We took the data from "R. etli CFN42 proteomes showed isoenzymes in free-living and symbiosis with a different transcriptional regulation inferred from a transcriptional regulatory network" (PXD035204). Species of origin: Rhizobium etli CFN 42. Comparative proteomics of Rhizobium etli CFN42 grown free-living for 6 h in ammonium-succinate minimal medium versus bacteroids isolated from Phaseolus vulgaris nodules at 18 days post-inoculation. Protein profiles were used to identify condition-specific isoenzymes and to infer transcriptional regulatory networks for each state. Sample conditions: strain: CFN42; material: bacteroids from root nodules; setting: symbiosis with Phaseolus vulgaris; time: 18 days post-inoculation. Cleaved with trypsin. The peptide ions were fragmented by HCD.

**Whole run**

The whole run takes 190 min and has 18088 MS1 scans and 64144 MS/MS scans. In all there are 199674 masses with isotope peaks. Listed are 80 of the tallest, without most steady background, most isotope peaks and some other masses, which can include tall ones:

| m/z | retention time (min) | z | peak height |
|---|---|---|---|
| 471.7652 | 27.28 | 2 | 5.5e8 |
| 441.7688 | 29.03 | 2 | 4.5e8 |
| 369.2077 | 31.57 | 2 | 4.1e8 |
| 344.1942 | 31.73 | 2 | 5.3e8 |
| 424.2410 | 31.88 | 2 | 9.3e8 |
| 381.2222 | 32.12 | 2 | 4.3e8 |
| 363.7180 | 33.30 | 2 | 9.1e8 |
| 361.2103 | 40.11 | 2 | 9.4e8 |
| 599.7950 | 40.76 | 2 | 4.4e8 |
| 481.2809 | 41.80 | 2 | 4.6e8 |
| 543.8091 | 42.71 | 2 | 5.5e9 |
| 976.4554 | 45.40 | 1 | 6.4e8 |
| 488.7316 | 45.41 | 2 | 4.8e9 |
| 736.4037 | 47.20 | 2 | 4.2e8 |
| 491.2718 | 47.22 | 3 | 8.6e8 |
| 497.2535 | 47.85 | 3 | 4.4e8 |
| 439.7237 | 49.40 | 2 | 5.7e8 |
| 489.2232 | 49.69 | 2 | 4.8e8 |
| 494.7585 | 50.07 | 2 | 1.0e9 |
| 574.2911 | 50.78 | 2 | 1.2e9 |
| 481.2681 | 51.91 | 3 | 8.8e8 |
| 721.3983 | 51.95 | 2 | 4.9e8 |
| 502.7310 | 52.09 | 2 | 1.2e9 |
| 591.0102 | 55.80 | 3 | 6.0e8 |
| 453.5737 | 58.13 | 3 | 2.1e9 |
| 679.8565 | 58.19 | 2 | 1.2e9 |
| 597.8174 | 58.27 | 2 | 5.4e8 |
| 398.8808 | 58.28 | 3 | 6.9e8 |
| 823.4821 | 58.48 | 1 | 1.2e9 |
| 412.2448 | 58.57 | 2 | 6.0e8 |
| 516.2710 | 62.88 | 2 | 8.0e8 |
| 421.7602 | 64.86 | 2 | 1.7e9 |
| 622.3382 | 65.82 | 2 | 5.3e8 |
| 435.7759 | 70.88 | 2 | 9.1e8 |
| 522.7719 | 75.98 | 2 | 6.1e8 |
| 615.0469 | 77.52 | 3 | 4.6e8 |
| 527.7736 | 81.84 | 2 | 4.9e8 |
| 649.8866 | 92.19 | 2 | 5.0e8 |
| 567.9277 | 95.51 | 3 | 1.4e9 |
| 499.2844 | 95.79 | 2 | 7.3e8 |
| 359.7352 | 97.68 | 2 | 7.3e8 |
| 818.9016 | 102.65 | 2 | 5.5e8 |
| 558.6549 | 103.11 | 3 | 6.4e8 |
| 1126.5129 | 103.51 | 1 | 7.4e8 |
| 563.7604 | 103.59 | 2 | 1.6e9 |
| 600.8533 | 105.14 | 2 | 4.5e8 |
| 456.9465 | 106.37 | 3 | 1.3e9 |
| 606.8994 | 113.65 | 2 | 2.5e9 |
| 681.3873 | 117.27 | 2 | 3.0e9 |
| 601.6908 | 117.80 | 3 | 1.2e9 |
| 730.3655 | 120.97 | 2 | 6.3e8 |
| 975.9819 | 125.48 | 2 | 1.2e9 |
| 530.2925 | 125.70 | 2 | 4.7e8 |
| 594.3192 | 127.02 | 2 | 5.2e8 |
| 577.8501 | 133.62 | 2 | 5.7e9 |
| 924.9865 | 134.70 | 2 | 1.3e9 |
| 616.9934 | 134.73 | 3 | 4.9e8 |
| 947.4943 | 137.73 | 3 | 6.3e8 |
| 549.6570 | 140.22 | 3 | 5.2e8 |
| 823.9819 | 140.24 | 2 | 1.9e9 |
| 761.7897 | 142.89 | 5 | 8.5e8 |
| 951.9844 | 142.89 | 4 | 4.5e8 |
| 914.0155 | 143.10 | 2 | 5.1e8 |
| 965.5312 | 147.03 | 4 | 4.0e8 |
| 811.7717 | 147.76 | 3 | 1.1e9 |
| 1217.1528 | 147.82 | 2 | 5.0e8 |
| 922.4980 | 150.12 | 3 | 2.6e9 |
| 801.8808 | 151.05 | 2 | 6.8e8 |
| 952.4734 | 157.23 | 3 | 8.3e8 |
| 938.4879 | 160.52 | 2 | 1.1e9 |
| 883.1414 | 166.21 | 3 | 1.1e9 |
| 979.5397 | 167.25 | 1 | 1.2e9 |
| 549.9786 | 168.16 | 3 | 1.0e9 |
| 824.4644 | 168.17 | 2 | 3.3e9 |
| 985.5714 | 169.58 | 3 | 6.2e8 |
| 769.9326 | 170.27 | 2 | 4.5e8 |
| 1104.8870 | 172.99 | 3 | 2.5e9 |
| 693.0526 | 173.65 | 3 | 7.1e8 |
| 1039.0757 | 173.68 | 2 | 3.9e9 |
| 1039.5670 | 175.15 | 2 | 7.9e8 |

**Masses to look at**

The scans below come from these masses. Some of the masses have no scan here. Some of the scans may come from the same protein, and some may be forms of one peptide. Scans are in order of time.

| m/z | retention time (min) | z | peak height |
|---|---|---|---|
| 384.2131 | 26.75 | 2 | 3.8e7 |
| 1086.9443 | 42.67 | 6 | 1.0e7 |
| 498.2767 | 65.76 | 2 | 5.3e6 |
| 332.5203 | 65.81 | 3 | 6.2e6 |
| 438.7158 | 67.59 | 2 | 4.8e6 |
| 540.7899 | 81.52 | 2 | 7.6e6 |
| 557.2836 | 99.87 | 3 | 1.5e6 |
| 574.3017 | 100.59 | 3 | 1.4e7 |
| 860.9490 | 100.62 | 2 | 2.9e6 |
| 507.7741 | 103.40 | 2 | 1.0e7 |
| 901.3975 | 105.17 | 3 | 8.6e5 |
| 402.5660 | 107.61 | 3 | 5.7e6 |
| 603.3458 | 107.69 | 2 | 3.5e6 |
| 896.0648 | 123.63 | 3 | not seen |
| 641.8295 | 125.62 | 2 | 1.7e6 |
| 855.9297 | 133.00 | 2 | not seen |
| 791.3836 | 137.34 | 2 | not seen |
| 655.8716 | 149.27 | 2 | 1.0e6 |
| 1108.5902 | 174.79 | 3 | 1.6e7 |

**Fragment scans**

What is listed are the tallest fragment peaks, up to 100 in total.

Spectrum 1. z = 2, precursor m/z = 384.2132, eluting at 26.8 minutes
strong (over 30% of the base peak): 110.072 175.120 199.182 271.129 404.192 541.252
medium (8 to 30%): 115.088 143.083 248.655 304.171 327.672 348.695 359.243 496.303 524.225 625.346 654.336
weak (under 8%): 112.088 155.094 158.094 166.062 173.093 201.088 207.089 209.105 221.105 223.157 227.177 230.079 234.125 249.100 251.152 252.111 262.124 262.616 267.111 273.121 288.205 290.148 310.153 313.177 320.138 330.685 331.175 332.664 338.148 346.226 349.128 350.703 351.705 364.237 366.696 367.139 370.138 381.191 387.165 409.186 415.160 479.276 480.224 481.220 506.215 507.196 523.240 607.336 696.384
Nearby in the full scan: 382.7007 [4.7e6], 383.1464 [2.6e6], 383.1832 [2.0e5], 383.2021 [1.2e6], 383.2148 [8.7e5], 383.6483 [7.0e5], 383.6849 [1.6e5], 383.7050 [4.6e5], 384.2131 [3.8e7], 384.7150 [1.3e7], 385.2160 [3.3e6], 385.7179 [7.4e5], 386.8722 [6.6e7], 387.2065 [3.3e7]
Annotated peaks:
m/z 175.120: y1
m/z 288.205: y2
m/z 359.243: y3
m/z 496.303: y4
m/z 248.655: y4^2
m/z 625.346: y5
m/z 313.177: y5^2
m/z 696.384: y6
m/z 348.695: y6^2
m/z 143.083: b2
m/z 409.186: b4
m/z 480.224: b5
m/z 158.094: y1-17
m/z 479.276: y4-17
m/z 607.336: y5-18
m/z 304.171: y5-18^2
m/z 115.088: a2
m/z 381.191: a4
m/z 320.138: AEH-18 internal
m/z 338.148: AEH internal
m/z 110.072: immonium H
m/z 112.088: immonium R-17
Shortlist: {"AAEHAIR": "uncertain", "AAEHALR": "uncertain"}
Source protein: a variant or close relative of Alpha-mannosidase protein (RHE_PF00487, Q2JYF9)

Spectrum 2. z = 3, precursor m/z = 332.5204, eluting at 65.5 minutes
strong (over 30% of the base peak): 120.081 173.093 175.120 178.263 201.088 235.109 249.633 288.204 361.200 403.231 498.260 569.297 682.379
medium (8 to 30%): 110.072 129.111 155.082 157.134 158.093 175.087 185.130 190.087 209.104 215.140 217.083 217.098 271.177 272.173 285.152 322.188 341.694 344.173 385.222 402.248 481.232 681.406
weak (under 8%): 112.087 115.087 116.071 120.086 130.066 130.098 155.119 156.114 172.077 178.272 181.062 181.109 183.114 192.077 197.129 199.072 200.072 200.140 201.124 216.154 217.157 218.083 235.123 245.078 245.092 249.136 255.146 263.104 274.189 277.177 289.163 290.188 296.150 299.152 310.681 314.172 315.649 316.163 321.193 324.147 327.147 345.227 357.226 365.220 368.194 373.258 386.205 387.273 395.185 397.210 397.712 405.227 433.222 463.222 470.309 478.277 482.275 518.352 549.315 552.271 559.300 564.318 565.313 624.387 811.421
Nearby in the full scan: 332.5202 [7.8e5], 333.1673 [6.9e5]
Annotated peaks:
m/z 175.120: y1
m/z 361.200: y2
m/z 498.260: y3
m/z 249.633: y3^2
m/z 569.297: y4
m/z 285.152: y4^2
m/z 682.379: y5
m/z 341.694: y5^2
m/z 811.421: y6
m/z 185.130: b2
m/z 314.172: b3
m/z 158.093: y1-17
m/z 344.173: y2-17
m/z 481.232: y3-17
m/z 552.271: y4-17
m/z 397.210: y6-18^2
m/z 433.222: y7-17^2
m/z 157.134: a2
m/z 322.188: LAH internal
m/z 395.185: AHW internal
m/z 110.072: immonium H
m/z 112.087: immonium R-17
Shortlist: {"IAELAHWR": "secure"}
Source protein: a variant or close relative of Alpha-mannosidase protein (RHE_PF00487, Q2JYF9)

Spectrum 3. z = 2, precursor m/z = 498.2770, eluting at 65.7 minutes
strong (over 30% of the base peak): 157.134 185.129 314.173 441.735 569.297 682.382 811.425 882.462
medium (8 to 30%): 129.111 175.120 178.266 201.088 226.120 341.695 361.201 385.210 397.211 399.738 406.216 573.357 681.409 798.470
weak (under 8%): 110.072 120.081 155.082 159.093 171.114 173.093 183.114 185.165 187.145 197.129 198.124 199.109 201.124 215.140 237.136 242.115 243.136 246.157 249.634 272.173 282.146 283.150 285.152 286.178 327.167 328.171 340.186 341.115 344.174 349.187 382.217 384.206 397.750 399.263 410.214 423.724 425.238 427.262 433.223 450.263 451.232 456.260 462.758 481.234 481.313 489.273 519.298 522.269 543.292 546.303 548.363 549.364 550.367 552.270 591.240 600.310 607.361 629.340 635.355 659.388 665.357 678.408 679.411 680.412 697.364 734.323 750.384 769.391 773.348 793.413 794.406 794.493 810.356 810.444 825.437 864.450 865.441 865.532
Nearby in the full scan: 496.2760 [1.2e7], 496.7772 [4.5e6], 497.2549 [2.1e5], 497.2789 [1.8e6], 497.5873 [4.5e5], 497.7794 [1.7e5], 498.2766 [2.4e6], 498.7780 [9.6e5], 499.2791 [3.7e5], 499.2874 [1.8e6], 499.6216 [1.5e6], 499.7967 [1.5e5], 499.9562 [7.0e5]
Same neutral mass as scan 2, in a different charge state and at about the same time. Shared peaks include scan 2's b3, y1, y2, y4, y4^2, y5, y5^2 and y6.
Annotated peaks:
m/z 175.120: y1
m/z 361.201: y2
m/z 569.297: y4
m/z 285.152: y4^2
m/z 682.382: y5
m/z 341.695: y5^2
m/z 811.425: y6
m/z 406.216: y6^2
m/z 882.462: y7
m/z 441.735: y7^2
m/z 185.129: b2
m/z 314.173: b3
m/z 427.262: b4
m/z 635.355: b6
m/z 344.174: y2-17
m/z 481.234: y3-17
m/z 552.270: y4-17
m/z 665.357: y5-17
m/z 793.413: y6-18
m/z 794.406: y6-17
m/z 397.211: y6-18^2
m/z 864.450: y7-18
m/z 865.441: y7-17
m/z 433.223: y7-17^2
m/z 157.134: a2
m/z 286.178: a3
m/z 399.263: a4
m/z 607.361: a6
m/z 489.273: precursor-18^2
m/z 173.093: AE-28 internal
m/z 201.088: AE internal
m/z 215.140: EL-28 internal
m/z 243.136: EL internal
m/z 385.210: AELA internal
m/z 451.232: ELAH internal
m/z 110.072: immonium H
m/z 159.093: immonium W
Shortlist: {"IAELAHWR": "secure"}
Source protein: a variant or close relative of Alpha-mannosidase protein (RHE_PF00487, Q2JYF9)

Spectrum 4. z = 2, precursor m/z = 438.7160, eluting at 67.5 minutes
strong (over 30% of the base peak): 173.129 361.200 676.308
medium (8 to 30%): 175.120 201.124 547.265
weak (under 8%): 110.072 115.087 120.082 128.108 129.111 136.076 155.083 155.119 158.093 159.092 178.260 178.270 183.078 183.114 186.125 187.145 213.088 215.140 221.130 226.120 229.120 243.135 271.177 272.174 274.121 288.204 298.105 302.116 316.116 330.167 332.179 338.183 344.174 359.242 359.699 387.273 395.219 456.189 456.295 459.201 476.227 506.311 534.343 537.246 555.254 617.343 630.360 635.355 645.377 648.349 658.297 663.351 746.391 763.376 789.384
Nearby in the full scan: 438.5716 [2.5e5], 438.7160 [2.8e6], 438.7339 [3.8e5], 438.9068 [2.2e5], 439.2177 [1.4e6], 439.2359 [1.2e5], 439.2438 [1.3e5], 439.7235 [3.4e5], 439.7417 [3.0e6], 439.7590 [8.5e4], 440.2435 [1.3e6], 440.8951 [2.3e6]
Annotated peaks:
m/z 175.120: y1
m/z 361.200: y2
m/z 476.227: y3
m/z 547.265: y4
m/z 676.308: y5
m/z 201.124: b2
m/z 330.167: b3
m/z 158.093: y1-17
m/z 344.174: y2-17
m/z 459.201: y3-17
m/z 658.297: y5-18
m/z 183.114: b2-18
m/z 173.129: a2
m/z 215.140: LE-28 internal
m/z 243.135: LE internal
m/z 274.121: DW-28 internal
m/z 298.105: EAD-18 internal
m/z 302.116: DW internal
m/z 316.116: EAD internal
m/z 159.092: immonium W
Shortlist: {"SLEADWR": "secure"}
Source protein: Alpha-mannosidase protein (RHE_PF00487, Q2JYF9)

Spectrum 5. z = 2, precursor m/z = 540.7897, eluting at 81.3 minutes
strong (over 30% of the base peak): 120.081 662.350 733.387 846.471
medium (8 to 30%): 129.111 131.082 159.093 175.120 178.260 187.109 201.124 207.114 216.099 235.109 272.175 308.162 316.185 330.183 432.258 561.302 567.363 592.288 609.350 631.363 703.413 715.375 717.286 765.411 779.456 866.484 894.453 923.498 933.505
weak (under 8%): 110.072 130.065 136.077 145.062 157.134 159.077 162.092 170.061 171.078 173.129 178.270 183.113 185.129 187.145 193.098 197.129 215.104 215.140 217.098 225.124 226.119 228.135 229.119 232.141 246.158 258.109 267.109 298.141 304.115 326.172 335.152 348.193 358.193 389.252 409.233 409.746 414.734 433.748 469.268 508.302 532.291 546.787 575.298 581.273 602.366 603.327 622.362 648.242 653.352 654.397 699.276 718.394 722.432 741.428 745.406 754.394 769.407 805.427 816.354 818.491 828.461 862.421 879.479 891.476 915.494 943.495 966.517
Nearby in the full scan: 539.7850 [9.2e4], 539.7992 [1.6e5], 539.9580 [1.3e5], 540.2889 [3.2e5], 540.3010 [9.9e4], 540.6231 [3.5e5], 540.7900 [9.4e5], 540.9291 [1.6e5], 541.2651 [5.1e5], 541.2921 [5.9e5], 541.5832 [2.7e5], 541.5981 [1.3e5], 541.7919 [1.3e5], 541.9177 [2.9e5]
Annotated peaks:
m/z 175.120: y1
m/z 246.158: y2
m/z 432.258: y4
m/z 561.302: y5
m/z 662.350: y6
m/z 733.387: y7
m/z 846.471: y8
m/z 933.505: y9
m/z 235.109: b2
m/z 348.193: b3
m/z 715.375: y7-18
m/z 358.193: y7-18^2
m/z 828.461: y8-18
m/z 414.734: y8-18^2
m/z 915.494: y9-18
m/z 217.098: b2-18
m/z 330.183: b3-18
m/z 207.114: a2
m/z 157.134: IA-28 internal
m/z 173.129: SI-28 internal
m/z 183.113: SI-18 internal
m/z 185.129: IA internal
m/z 187.109: SV internal
m/z 201.124: SI internal
m/z 120.081: immonium F
Shortlist: {"FSIATESVAR": "secure"}
Source protein: Alpha-mannosidase protein (RHE_PF00487, Q2JYF9)
Likely also present: EHGYTEVSSPLM[Oxidation]VR/3 at m/z 540.93, with b2 267.109, y5 631.363, b6 717.286, y6 718.394, y7 805.427, b7 816.354

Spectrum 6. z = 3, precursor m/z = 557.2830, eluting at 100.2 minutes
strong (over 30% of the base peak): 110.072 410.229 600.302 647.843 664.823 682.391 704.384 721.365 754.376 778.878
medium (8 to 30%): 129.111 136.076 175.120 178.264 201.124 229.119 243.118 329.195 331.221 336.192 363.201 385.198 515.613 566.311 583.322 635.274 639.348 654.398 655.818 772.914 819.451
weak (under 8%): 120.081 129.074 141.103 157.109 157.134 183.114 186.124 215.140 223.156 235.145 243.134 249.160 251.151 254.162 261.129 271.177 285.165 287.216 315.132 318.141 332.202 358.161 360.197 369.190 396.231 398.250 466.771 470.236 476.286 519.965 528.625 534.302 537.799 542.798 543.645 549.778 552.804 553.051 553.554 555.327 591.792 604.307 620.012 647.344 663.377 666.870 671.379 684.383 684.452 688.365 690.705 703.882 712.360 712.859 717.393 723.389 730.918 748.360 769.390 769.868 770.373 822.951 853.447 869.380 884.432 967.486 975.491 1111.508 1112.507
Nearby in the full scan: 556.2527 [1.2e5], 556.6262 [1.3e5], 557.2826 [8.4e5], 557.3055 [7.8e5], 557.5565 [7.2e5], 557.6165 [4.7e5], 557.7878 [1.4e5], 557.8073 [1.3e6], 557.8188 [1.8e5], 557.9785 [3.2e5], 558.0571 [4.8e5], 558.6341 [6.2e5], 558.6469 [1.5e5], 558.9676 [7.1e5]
Annotated peaks:
m/z 175.120: y1
m/z 331.221: y2
m/z 769.390: y5
m/z 385.198: y5^2
m/z 549.778: y8^2
m/z 600.302: y9^2
m/z 664.823: y10^2
m/z 721.365: y11^2
m/z 778.878: y12^2
m/z 229.119: b2
m/z 748.360: b12^2
m/z 157.109: y1-18
m/z 591.792: y9-17^2
m/z 655.818: y10-18^2
m/z 712.360: y11-18^2
m/z 712.859: y11-17^2
m/z 769.868: y12-18^2
m/z 770.373: y12-17^2
m/z 201.124: a2
m/z 358.161: DIE internal
m/z 110.072: immonium H
Shortlist: {"LDIETTIDWHDRR": "secure"}
Source protein: Alpha-mannosidase protein (RHE_PF00487, Q2JYF9)

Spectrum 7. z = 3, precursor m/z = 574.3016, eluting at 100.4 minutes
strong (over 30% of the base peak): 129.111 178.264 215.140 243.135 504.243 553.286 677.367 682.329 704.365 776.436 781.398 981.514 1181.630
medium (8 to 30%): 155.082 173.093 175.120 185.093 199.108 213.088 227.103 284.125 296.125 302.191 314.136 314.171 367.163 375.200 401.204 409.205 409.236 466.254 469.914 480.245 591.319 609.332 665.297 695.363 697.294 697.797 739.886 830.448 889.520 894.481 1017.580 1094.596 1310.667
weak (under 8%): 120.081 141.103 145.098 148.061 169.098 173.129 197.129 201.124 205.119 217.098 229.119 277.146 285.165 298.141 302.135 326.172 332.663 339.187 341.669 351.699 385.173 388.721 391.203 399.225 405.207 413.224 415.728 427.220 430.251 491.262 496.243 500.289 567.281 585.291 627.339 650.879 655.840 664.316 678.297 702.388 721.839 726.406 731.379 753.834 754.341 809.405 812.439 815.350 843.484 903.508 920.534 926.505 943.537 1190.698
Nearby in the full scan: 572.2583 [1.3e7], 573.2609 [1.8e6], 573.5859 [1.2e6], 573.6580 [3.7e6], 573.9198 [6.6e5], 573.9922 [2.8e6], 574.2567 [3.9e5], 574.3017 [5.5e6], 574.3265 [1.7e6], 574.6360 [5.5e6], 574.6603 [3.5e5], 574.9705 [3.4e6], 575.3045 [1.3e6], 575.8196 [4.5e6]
Annotated peaks:
m/z 175.120: y1
m/z 409.236: y3
m/z 205.119: y3^2
m/z 466.254: y4
m/z 553.286: y5
m/z 277.146: y5^2
m/z 682.329: y6
m/z 341.669: y6^2
m/z 781.398: y7
m/z 391.203: y7^2
m/z 894.481: y8
m/z 981.514: y9
m/z 491.262: y9^2
m/z 1094.596: y10
m/z 1181.630: y11
m/z 591.319: y11^2
m/z 1310.667: y12
m/z 655.840: y12^2
m/z 704.365: y13^2
m/z 469.914: y13^3
m/z 739.886: y14^2
m/z 243.135: b2
m/z 314.171: b3
m/z 664.316: y6-18
m/z 665.297: y6-17
m/z 332.663: y6-18^2
m/z 695.363: y13-18^2
m/z 731.379: y14-17^2
m/z 809.405: b8-18
m/z 215.140: a2
m/z 141.103: AP-28 internal
m/z 155.082: GP internal
m/z 169.098: AP internal
m/z 173.129: SI-28 internal
m/z 199.108: PE-28 internal
m/z 201.124: SI internal
m/z 227.103: PE internal
m/z 229.119: VE internal
m/z 296.125: PES-18 internal
m/z 298.141: EAP internal
m/z 314.136: PES internal
m/z 385.173: APES internal
m/z 427.220: PESI internal
m/z 627.339: PESISL internal
Shortlist: {"LEAPESISLVESGPHR": "secure"}
Source protein: Alpha-mannosidase protein (RHE_PF00487, Q2JYF9)

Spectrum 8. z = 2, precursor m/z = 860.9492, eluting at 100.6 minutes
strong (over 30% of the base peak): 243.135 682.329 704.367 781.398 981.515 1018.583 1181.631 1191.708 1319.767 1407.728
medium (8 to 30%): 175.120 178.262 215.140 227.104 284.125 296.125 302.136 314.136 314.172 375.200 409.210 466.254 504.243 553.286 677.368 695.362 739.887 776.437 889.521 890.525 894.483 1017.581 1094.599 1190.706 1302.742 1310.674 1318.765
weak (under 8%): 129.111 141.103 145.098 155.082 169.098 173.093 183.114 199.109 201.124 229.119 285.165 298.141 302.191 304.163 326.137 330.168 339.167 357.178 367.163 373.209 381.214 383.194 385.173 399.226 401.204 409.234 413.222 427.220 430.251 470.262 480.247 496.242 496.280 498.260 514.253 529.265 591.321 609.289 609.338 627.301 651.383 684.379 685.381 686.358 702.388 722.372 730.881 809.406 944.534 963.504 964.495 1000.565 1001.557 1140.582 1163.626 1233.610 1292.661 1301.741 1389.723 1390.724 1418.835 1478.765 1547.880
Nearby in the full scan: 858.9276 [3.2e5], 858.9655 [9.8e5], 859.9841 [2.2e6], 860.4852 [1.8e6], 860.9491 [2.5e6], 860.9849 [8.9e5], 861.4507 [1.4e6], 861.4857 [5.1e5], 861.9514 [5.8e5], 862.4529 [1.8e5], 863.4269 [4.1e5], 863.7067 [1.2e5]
Same neutral mass as scan 7, at another charge and at about the same time. Recurring here: that scan's y8, y9, y10, y11, y11^2, y12, y13^2 and y14^2.
Annotated peaks:
m/z 175.120: y1
m/z 409.234: y3
m/z 466.254: y4
m/z 553.286: y5
m/z 682.329: y6
m/z 781.398: y7
m/z 894.483: y8
m/z 981.515: y9
m/z 1094.599: y10
m/z 1181.631: y11
m/z 591.321: y11^2
m/z 1310.674: y12
m/z 1407.728: y13
m/z 704.367: y13^2
m/z 1478.765: y14
m/z 739.887: y14^2
m/z 243.135: b2
m/z 314.172: b3
m/z 627.301: b6
m/z 963.504: y9-18
m/z 964.495: y9-17
m/z 1163.626: y11-18
m/z 1292.661: y12-18
m/z 1389.723: y13-18
m/z 695.362: y13-18^2
m/z 730.881: y14-18^2
m/z 609.289: b6-18
m/z 722.372: b7-18
m/z 809.406: b8-18
m/z 215.140: a2
m/z 141.103: AP-28 internal
m/z 155.082: GP internal
m/z 169.098: AP internal
m/z 183.114: SI-18 internal
m/z 199.109: PE-28 internal
m/z 201.124: SI internal
m/z 227.104: PE internal
m/z 229.119: VE internal
m/z 296.125: PES-18 internal
m/z 298.141: EAP internal
m/z 314.136: PES internal
m/z 330.168: ESI internal
m/z 385.173: APES internal
m/z 427.220: PESI internal
m/z 514.253: PESIS internal
m/z 1390.724: y13-18 M+1
Shortlist: {"LEAPESISLVESGPHR": "secure"}
Source protein: Alpha-mannosidase protein (RHE_PF00487, Q2JYF9)

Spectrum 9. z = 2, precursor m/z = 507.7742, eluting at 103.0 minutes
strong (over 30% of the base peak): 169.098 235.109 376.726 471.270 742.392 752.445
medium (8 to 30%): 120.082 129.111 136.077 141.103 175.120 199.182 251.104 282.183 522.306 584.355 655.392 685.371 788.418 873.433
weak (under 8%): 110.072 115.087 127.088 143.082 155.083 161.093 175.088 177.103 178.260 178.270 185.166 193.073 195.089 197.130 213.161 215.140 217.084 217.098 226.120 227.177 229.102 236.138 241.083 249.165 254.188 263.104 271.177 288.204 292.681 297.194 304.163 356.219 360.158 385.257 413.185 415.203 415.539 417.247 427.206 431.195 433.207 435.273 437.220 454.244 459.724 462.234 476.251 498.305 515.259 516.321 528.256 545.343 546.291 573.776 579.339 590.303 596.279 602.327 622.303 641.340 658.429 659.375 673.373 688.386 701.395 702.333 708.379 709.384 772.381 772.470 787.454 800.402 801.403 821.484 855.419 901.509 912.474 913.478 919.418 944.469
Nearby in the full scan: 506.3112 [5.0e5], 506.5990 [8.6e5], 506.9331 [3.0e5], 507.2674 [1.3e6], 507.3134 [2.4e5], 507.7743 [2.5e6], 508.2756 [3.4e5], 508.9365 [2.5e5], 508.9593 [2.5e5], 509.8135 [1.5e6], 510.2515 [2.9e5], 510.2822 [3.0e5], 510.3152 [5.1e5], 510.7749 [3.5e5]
Annotated peaks:
m/z 175.120: y1
m/z 471.270: y4
m/z 236.138: y4^2
m/z 584.355: y5
m/z 292.681: y5^2
m/z 655.392: y6
m/z 752.445: y7
m/z 376.726: y7^2
m/z 263.104: b2
m/z 360.158: b3
m/z 431.195: b4
m/z 454.244: y4-17
m/z 413.185: b4-18
m/z 235.109: a2
m/z 141.103: PA-28 internal
m/z 169.098: PA internal
m/z 226.120: PQ internal
m/z 282.183: PAI internal
m/z 120.082: immonium F
Shortlist: {"DFPAIPQAR": "secure"}
Source protein: Alpha-mannosidase protein (RHE_PF00487, Q2JYF9)
Likely also present: LIEIIEER/2 at m/z 507.80, with b2 227.177, y2 304.163, b3 356.219, y3 433.207, y4 546.291, y5 659.375, y6 788.418, y7 901.509

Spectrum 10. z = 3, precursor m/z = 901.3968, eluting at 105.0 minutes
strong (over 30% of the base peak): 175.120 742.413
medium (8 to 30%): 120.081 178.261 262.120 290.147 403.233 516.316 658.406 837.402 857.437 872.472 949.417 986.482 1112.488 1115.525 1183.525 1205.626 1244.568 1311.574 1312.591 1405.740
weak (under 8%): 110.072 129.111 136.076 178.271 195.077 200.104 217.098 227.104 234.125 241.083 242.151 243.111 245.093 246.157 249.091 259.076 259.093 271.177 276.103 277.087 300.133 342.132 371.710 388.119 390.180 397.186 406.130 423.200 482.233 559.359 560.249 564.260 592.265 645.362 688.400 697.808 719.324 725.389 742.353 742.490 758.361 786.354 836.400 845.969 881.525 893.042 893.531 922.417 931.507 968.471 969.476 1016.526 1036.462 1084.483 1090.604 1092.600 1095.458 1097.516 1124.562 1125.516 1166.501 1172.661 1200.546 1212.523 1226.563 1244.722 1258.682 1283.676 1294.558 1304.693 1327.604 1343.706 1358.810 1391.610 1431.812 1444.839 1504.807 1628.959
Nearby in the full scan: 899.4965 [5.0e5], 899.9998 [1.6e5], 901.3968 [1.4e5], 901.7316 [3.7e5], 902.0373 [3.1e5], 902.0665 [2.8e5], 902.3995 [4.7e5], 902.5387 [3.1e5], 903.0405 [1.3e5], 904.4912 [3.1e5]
Annotated peaks:
m/z 175.120: y1
m/z 290.147: y2
m/z 403.233: y3
m/z 516.316: y4
m/z 645.362: y5
m/z 742.413: y6
m/z 371.710: y6^2
m/z 857.437: y7
m/z 986.482: y8
m/z 1115.525: y9
m/z 1244.568: y10
m/z 1391.610: y11
m/z 262.120: b2
m/z 390.180: b3
m/z 786.354: b7
m/z 949.417: b8
m/z 1112.488: b9
m/z 1183.525: b10
m/z 592.265: b10^2
m/z 1311.574: b11
m/z 725.389: y6-17
m/z 968.471: y8-18
m/z 1097.516: y9-18
m/z 1226.563: y10-18
m/z 1327.604: y11-64
m/z 1212.523: y20-17^2
m/z 245.093: b2-17
m/z 560.249: b5-18
m/z 1095.458: b9-17
m/z 1166.501: b10-17
m/z 1294.558: b11-17
m/z 234.125: a2
m/z 758.361: a7
m/z 1084.483: a9
m/z 200.104: AQ internal
m/z 227.104: PE internal
m/z 241.083: EE-18 internal
m/z 243.111: NQ internal
m/z 249.091: M[Oxidation]E-28 internal
m/z 259.076: M[Oxidation]E-18 internal
m/z 259.093: EE internal
m/z 276.103: QM[Oxidation] internal
m/z 277.087: M[Oxidation]E internal
m/z 342.132: EDP internal
m/z 388.119: M[Oxidation]EE-18 internal
m/z 397.186: STAH internal
m/z 406.130: M[Oxidation]EE internal
m/z 110.072: immonium H
m/z 120.081: immonium F
m/z 136.076: immonium Y
m/z 969.476: y8-18 M+1
Shortlist: {"FNQSTAHYYAQM[Oxidation]EEEDPELLDR": "secure"}
Source protein: Alpha-mannosidase protein (RHE_PF00487, Q2JYF9)

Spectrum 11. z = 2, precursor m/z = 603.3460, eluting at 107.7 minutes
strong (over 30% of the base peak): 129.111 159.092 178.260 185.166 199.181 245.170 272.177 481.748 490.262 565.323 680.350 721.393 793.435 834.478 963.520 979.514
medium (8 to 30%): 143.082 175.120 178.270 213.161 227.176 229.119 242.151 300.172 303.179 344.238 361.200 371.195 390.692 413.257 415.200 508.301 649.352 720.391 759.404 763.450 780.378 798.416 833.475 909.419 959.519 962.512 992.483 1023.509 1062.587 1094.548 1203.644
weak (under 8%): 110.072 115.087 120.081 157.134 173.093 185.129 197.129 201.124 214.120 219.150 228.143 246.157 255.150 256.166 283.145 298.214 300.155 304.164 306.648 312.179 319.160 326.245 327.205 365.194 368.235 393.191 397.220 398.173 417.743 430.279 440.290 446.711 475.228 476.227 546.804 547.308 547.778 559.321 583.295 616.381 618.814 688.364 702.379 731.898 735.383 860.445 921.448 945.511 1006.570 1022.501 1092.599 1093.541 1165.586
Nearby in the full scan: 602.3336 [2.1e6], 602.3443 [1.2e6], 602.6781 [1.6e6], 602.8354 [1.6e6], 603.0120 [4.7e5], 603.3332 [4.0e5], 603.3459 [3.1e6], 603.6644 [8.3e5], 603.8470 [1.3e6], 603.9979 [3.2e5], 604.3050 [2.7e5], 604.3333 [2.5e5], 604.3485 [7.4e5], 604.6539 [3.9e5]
Annotated peaks:
m/z 175.120: y1
m/z 312.179: y2
m/z 508.301: y4
m/z 565.323: y5
m/z 680.350: y6
m/z 793.435: y7
m/z 397.220: y7^2
m/z 979.514: y8
m/z 490.262: y8^2
m/z 1092.599: y9
m/z 546.804: y9^2
m/z 227.176: b2
m/z 413.257: b3
m/z 481.748: y8-17^2
m/z 199.181: a2
m/z 197.129: PV internal
m/z 201.124: LD-28 internal
m/z 229.119: LD internal
m/z 272.177: IW-28 internal
m/z 300.172: IW internal
m/z 415.200: WLD internal
m/z 110.072: immonium H
m/z 159.092: immonium W
Shortlist: {"LIWLDGPVHR": "secure"}
Source protein: Alpha-mannosidase protein (RHE_PF00487, Q2JYF9)

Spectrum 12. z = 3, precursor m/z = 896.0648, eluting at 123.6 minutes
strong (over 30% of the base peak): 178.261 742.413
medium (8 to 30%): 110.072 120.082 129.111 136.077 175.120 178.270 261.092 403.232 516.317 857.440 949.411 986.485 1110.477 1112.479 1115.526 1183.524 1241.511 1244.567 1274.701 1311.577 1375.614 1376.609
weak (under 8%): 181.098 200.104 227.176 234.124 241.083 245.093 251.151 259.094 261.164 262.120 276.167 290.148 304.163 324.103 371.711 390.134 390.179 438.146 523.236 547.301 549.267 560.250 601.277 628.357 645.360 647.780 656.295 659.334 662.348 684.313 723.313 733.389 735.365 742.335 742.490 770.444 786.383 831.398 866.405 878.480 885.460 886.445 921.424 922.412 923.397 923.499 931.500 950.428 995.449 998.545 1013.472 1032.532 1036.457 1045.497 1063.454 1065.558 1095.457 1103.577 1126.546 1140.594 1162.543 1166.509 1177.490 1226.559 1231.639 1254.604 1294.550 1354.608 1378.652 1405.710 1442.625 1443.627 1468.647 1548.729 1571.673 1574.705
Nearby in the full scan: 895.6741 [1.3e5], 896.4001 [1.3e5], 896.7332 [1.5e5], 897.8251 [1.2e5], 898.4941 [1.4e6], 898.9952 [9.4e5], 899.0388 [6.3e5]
Compared with scan 10, the neutral mass is about 16.00 Da lighter. The peaks in common include scan 10's y4, y5, y6, y6^2, y7, y8, y9 and y10. Moved by the same mass: scan 10's y11 to 1375.614.
Annotated peaks:
m/z 175.120: y1
m/z 290.148: y2
m/z 403.232: y3
m/z 516.317: y4
m/z 645.360: y5
m/z 742.413: y6
m/z 371.711: y6^2
m/z 857.440: y7
m/z 986.485: y8
m/z 1115.526: y9
m/z 1244.567: y10
m/z 1375.614: y11
m/z 1574.705: y13
m/z 262.120: b2
m/z 390.179: b3
m/z 1112.479: b9
m/z 1183.524: b10
m/z 1311.577: b11
m/z 656.295: b11^2
m/z 1442.625: b12
m/z 1571.673: b13
m/z 549.267: y9-18^2
m/z 1226.559: y10-18
m/z 245.093: b2-17
m/z 560.250: b5-18
m/z 1095.457: b9-17
m/z 1294.550: b11-17
m/z 647.780: b11-17^2
m/z 234.124: a2
m/z 200.104: AQ internal
m/z 227.176: LL internal
m/z 241.083: EE-18 internal
m/z 259.094: EE internal
m/z 261.092: ME internal
m/z 390.134: MEE internal
m/z 110.072: immonium H
m/z 120.082: immonium F
m/z 136.077: immonium Y
m/z 1376.609: y11 M+1
m/z 1443.627: b12 M+1
Shortlist: {"FNQSTAHYYAQMEEEDPELLDR": "secure"}
Source protein: Alpha-mannosidase protein (RHE_PF00487, Q2JYF9)

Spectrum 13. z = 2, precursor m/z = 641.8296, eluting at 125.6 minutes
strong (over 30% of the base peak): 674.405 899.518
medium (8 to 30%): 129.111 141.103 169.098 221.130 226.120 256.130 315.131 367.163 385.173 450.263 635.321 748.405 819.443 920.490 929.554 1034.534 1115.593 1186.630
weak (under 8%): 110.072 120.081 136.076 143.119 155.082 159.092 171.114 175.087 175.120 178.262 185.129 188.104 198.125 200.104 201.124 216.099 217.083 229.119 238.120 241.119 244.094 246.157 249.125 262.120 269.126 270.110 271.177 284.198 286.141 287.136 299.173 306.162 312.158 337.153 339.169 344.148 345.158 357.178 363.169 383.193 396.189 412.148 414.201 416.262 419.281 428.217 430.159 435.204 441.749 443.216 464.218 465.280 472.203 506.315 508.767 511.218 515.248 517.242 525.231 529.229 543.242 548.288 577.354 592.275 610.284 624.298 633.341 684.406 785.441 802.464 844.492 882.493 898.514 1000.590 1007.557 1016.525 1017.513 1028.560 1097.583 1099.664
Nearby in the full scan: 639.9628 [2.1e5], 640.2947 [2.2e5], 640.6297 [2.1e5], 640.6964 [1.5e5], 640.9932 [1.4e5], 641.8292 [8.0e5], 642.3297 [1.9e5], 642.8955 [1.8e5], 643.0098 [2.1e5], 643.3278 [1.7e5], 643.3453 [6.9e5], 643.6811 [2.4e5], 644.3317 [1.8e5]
Annotated peaks:
m/z 175.120: y1
m/z 435.204: y3
m/z 548.288: y4
m/z 635.321: y5
m/z 748.405: y6
m/z 819.443: y7
m/z 920.490: y8
m/z 1034.534: y9
m/z 249.125: b2
m/z 363.169: b3
m/z 464.218: b4
m/z 287.136: y2-17
m/z 1016.525: y9-18
m/z 1017.513: y9-17
m/z 508.767: y9-18^2
m/z 345.158: b3-18
m/z 517.242: b5-18
m/z 221.130: a2
m/z 120.081: immonium F
Shortlist: {"TFNTALSLMER": "secure"}
Source protein: Alpha-mannosidase protein (RHE_PF00487, Q2JYF9)

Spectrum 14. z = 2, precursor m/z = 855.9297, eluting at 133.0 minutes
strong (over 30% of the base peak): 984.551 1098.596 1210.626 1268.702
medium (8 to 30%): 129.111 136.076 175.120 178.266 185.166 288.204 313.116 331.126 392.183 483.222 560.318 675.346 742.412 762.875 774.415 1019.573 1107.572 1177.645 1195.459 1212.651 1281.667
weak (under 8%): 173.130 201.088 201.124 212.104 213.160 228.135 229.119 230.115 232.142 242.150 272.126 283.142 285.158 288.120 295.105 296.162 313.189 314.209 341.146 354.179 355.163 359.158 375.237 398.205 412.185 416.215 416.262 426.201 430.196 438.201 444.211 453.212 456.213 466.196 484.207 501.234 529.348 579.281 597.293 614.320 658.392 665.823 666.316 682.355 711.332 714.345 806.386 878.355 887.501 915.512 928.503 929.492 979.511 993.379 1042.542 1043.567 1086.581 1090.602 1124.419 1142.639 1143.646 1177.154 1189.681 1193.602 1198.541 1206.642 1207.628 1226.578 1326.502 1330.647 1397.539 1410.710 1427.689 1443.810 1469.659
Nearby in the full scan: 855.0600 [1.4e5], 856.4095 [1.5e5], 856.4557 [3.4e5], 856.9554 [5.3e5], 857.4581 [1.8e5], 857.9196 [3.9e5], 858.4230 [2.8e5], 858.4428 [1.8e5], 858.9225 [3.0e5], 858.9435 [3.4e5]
Annotated peaks:
m/z 175.120: y1
m/z 288.204: y2
m/z 742.412: y6
m/z 928.503: y7
m/z 1042.542: y8
m/z 1210.626: y10
m/z 1281.667: y11
m/z 1410.710: y12
m/z 230.115: b3
m/z 430.196: b5
m/z 501.234: b6
m/z 1193.602: y10-17
m/z 212.104: b3-18
m/z 283.142: b4-18
m/z 412.185: b5-18
m/z 483.222: b6-18
m/z 272.126: AEA internal
m/z 288.120: SAE internal
m/z 354.179: APAN internal
m/z 359.158: ASAE internal
Shortlist: {"AASAEAPANWPLEDIR": "secure"}
Source protein: Alpha-mannosidase protein (RHE_PF00487, Q2JYF9)

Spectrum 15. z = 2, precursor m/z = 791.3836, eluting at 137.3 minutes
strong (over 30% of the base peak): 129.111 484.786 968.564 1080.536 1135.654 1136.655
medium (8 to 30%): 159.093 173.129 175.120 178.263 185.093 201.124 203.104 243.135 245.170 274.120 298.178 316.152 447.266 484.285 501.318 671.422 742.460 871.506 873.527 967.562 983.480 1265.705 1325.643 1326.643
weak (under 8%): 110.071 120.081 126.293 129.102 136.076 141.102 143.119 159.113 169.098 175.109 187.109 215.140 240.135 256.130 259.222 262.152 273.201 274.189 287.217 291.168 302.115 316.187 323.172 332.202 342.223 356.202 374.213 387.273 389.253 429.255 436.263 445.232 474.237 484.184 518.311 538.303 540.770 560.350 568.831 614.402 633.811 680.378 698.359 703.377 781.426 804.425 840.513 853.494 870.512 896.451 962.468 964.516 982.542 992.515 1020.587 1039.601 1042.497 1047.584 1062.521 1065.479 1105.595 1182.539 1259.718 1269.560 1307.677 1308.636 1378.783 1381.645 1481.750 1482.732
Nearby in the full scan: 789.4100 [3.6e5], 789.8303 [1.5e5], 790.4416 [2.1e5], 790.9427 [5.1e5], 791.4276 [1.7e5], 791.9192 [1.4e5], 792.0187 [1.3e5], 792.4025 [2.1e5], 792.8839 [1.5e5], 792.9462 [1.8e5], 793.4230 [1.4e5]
Annotated peaks:
m/z 175.120: y1
m/z 262.152: y2
m/z 538.303: y4
m/z 680.378: y6
m/z 781.426: y7
m/z 896.451: y8
m/z 983.480: y9
m/z 1080.536: y10
m/z 540.770: y10^2
m/z 633.811: y11^2
m/z 1381.645: y12
m/z 201.124: b2
m/z 316.152: b3
m/z 1062.521: y10-18
m/z 173.129: a2
m/z 136.076: immonium Y
m/z 159.093: immonium W
Shortlist: {"SLDWPSDTAAYISR": "secure"}
Source protein: Alpha-mannosidase protein (RHE_PF00487, Q2JYF9)
Likely also present: TTLEPAPPVGLDLTR/2 at m/z 790.44, with b2 203.104, b3 316.187, y3 389.253, b4 445.232, y8 870.512, y9 967.562, y11 1135.654

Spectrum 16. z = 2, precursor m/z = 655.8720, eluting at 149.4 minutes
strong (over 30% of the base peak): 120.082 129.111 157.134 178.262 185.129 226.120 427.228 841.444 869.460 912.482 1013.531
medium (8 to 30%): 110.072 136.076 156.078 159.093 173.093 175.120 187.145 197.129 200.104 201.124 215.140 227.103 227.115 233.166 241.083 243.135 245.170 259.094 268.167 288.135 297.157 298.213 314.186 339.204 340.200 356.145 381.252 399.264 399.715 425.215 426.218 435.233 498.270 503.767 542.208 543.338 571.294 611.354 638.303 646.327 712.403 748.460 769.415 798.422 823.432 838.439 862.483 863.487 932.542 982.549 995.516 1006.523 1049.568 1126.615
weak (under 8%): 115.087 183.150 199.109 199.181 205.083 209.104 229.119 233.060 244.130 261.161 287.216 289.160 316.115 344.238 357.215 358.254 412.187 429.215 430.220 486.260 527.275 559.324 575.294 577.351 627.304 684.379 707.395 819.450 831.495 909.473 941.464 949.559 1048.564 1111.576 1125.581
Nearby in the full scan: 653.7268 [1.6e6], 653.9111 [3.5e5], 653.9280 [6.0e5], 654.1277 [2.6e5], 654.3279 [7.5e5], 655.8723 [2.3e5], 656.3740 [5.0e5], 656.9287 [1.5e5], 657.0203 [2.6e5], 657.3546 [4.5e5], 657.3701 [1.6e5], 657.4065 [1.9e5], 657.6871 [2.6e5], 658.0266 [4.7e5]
Annotated peaks:
m/z 156.078: y1
m/z 227.115: y2
m/z 340.200: y3
m/z 427.228: y4
m/z 498.270: y5
m/z 611.354: y6
m/z 712.403: y7
m/z 841.444: y8
m/z 912.482: y9
m/z 1013.531: y10
m/z 1126.615: y11
m/z 185.129: b2
m/z 298.213: b3
m/z 399.264: b4
m/z 209.104: y2-18
m/z 823.432: y8-18
m/z 995.516: y10-18
m/z 381.252: b4-18
m/z 157.134: a2
m/z 110.072: immonium H
Shortlist: {"ALITAETLASLAH": "probable", "ALITAETIASLAH": "outside chance"}
Source protein: Alpha-mannosidase protein (RHE_PF00487, Q2JYF9)

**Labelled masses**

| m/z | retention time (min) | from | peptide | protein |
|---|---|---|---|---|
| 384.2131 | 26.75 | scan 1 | AAEHAIR (I or L uncertain) | a variant or close relative of Alpha-mannosidase protein (Q2JYF9) |
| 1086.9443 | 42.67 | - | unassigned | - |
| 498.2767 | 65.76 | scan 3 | IAELAHWR | a variant or close relative of Alpha-mannosidase protein (Q2JYF9) |
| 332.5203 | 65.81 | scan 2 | IAELAHWR | a variant or close relative of Alpha-mannosidase protein (Q2JYF9) |
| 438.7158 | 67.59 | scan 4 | SLEADWR | Alpha-mannosidase protein (Q2JYF9) |
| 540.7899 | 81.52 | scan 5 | FSIATESVAR | Alpha-mannosidase protein (Q2JYF9) |
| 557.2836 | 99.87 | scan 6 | LDIETTIDWHDRR | Alpha-mannosidase protein (Q2JYF9) |
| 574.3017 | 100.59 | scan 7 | LEAPESISLVESGPHR | Alpha-mannosidase protein (Q2JYF9) |
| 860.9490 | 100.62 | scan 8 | LEAPESISLVESGPHR | Alpha-mannosidase protein (Q2JYF9) |
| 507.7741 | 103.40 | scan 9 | DFPAIPQAR | Alpha-mannosidase protein (Q2JYF9) |
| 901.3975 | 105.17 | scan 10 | FNQSTAHYYAQM[Oxidation]EEEDPELLDR | Alpha-mannosidase protein (Q2JYF9) |
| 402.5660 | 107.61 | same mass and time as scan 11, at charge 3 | LIWLDGPVHR | Alpha-mannosidase protein (Q2JYF9) |
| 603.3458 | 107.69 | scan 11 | LIWLDGPVHR | Alpha-mannosidase protein (Q2JYF9) |
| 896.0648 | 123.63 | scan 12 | FNQSTAHYYAQMEEEDPELLDR | Alpha-mannosidase protein (Q2JYF9) |
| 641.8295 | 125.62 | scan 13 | TFNTALSLMER | Alpha-mannosidase protein (Q2JYF9) |
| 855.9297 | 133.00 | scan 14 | AASAEAPANWPLEDIR | Alpha-mannosidase protein (Q2JYF9) |
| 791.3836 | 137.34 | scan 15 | SLDWPSDTAAYISR | Alpha-mannosidase protein (Q2JYF9) |
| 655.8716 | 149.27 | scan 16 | ALITAETLASLAH | Alpha-mannosidase protein (Q2JYF9) |
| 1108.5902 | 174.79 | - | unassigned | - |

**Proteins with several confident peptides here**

- Scans 1, 2, 3, 4, 5, 6, 7, 8, 9, 10, 11, 12, 13, 14, 15 and 16: 13 peptides of Alpha-mannosidase protein (RHE_PF00487, Q2JYF9) or of its close relatives.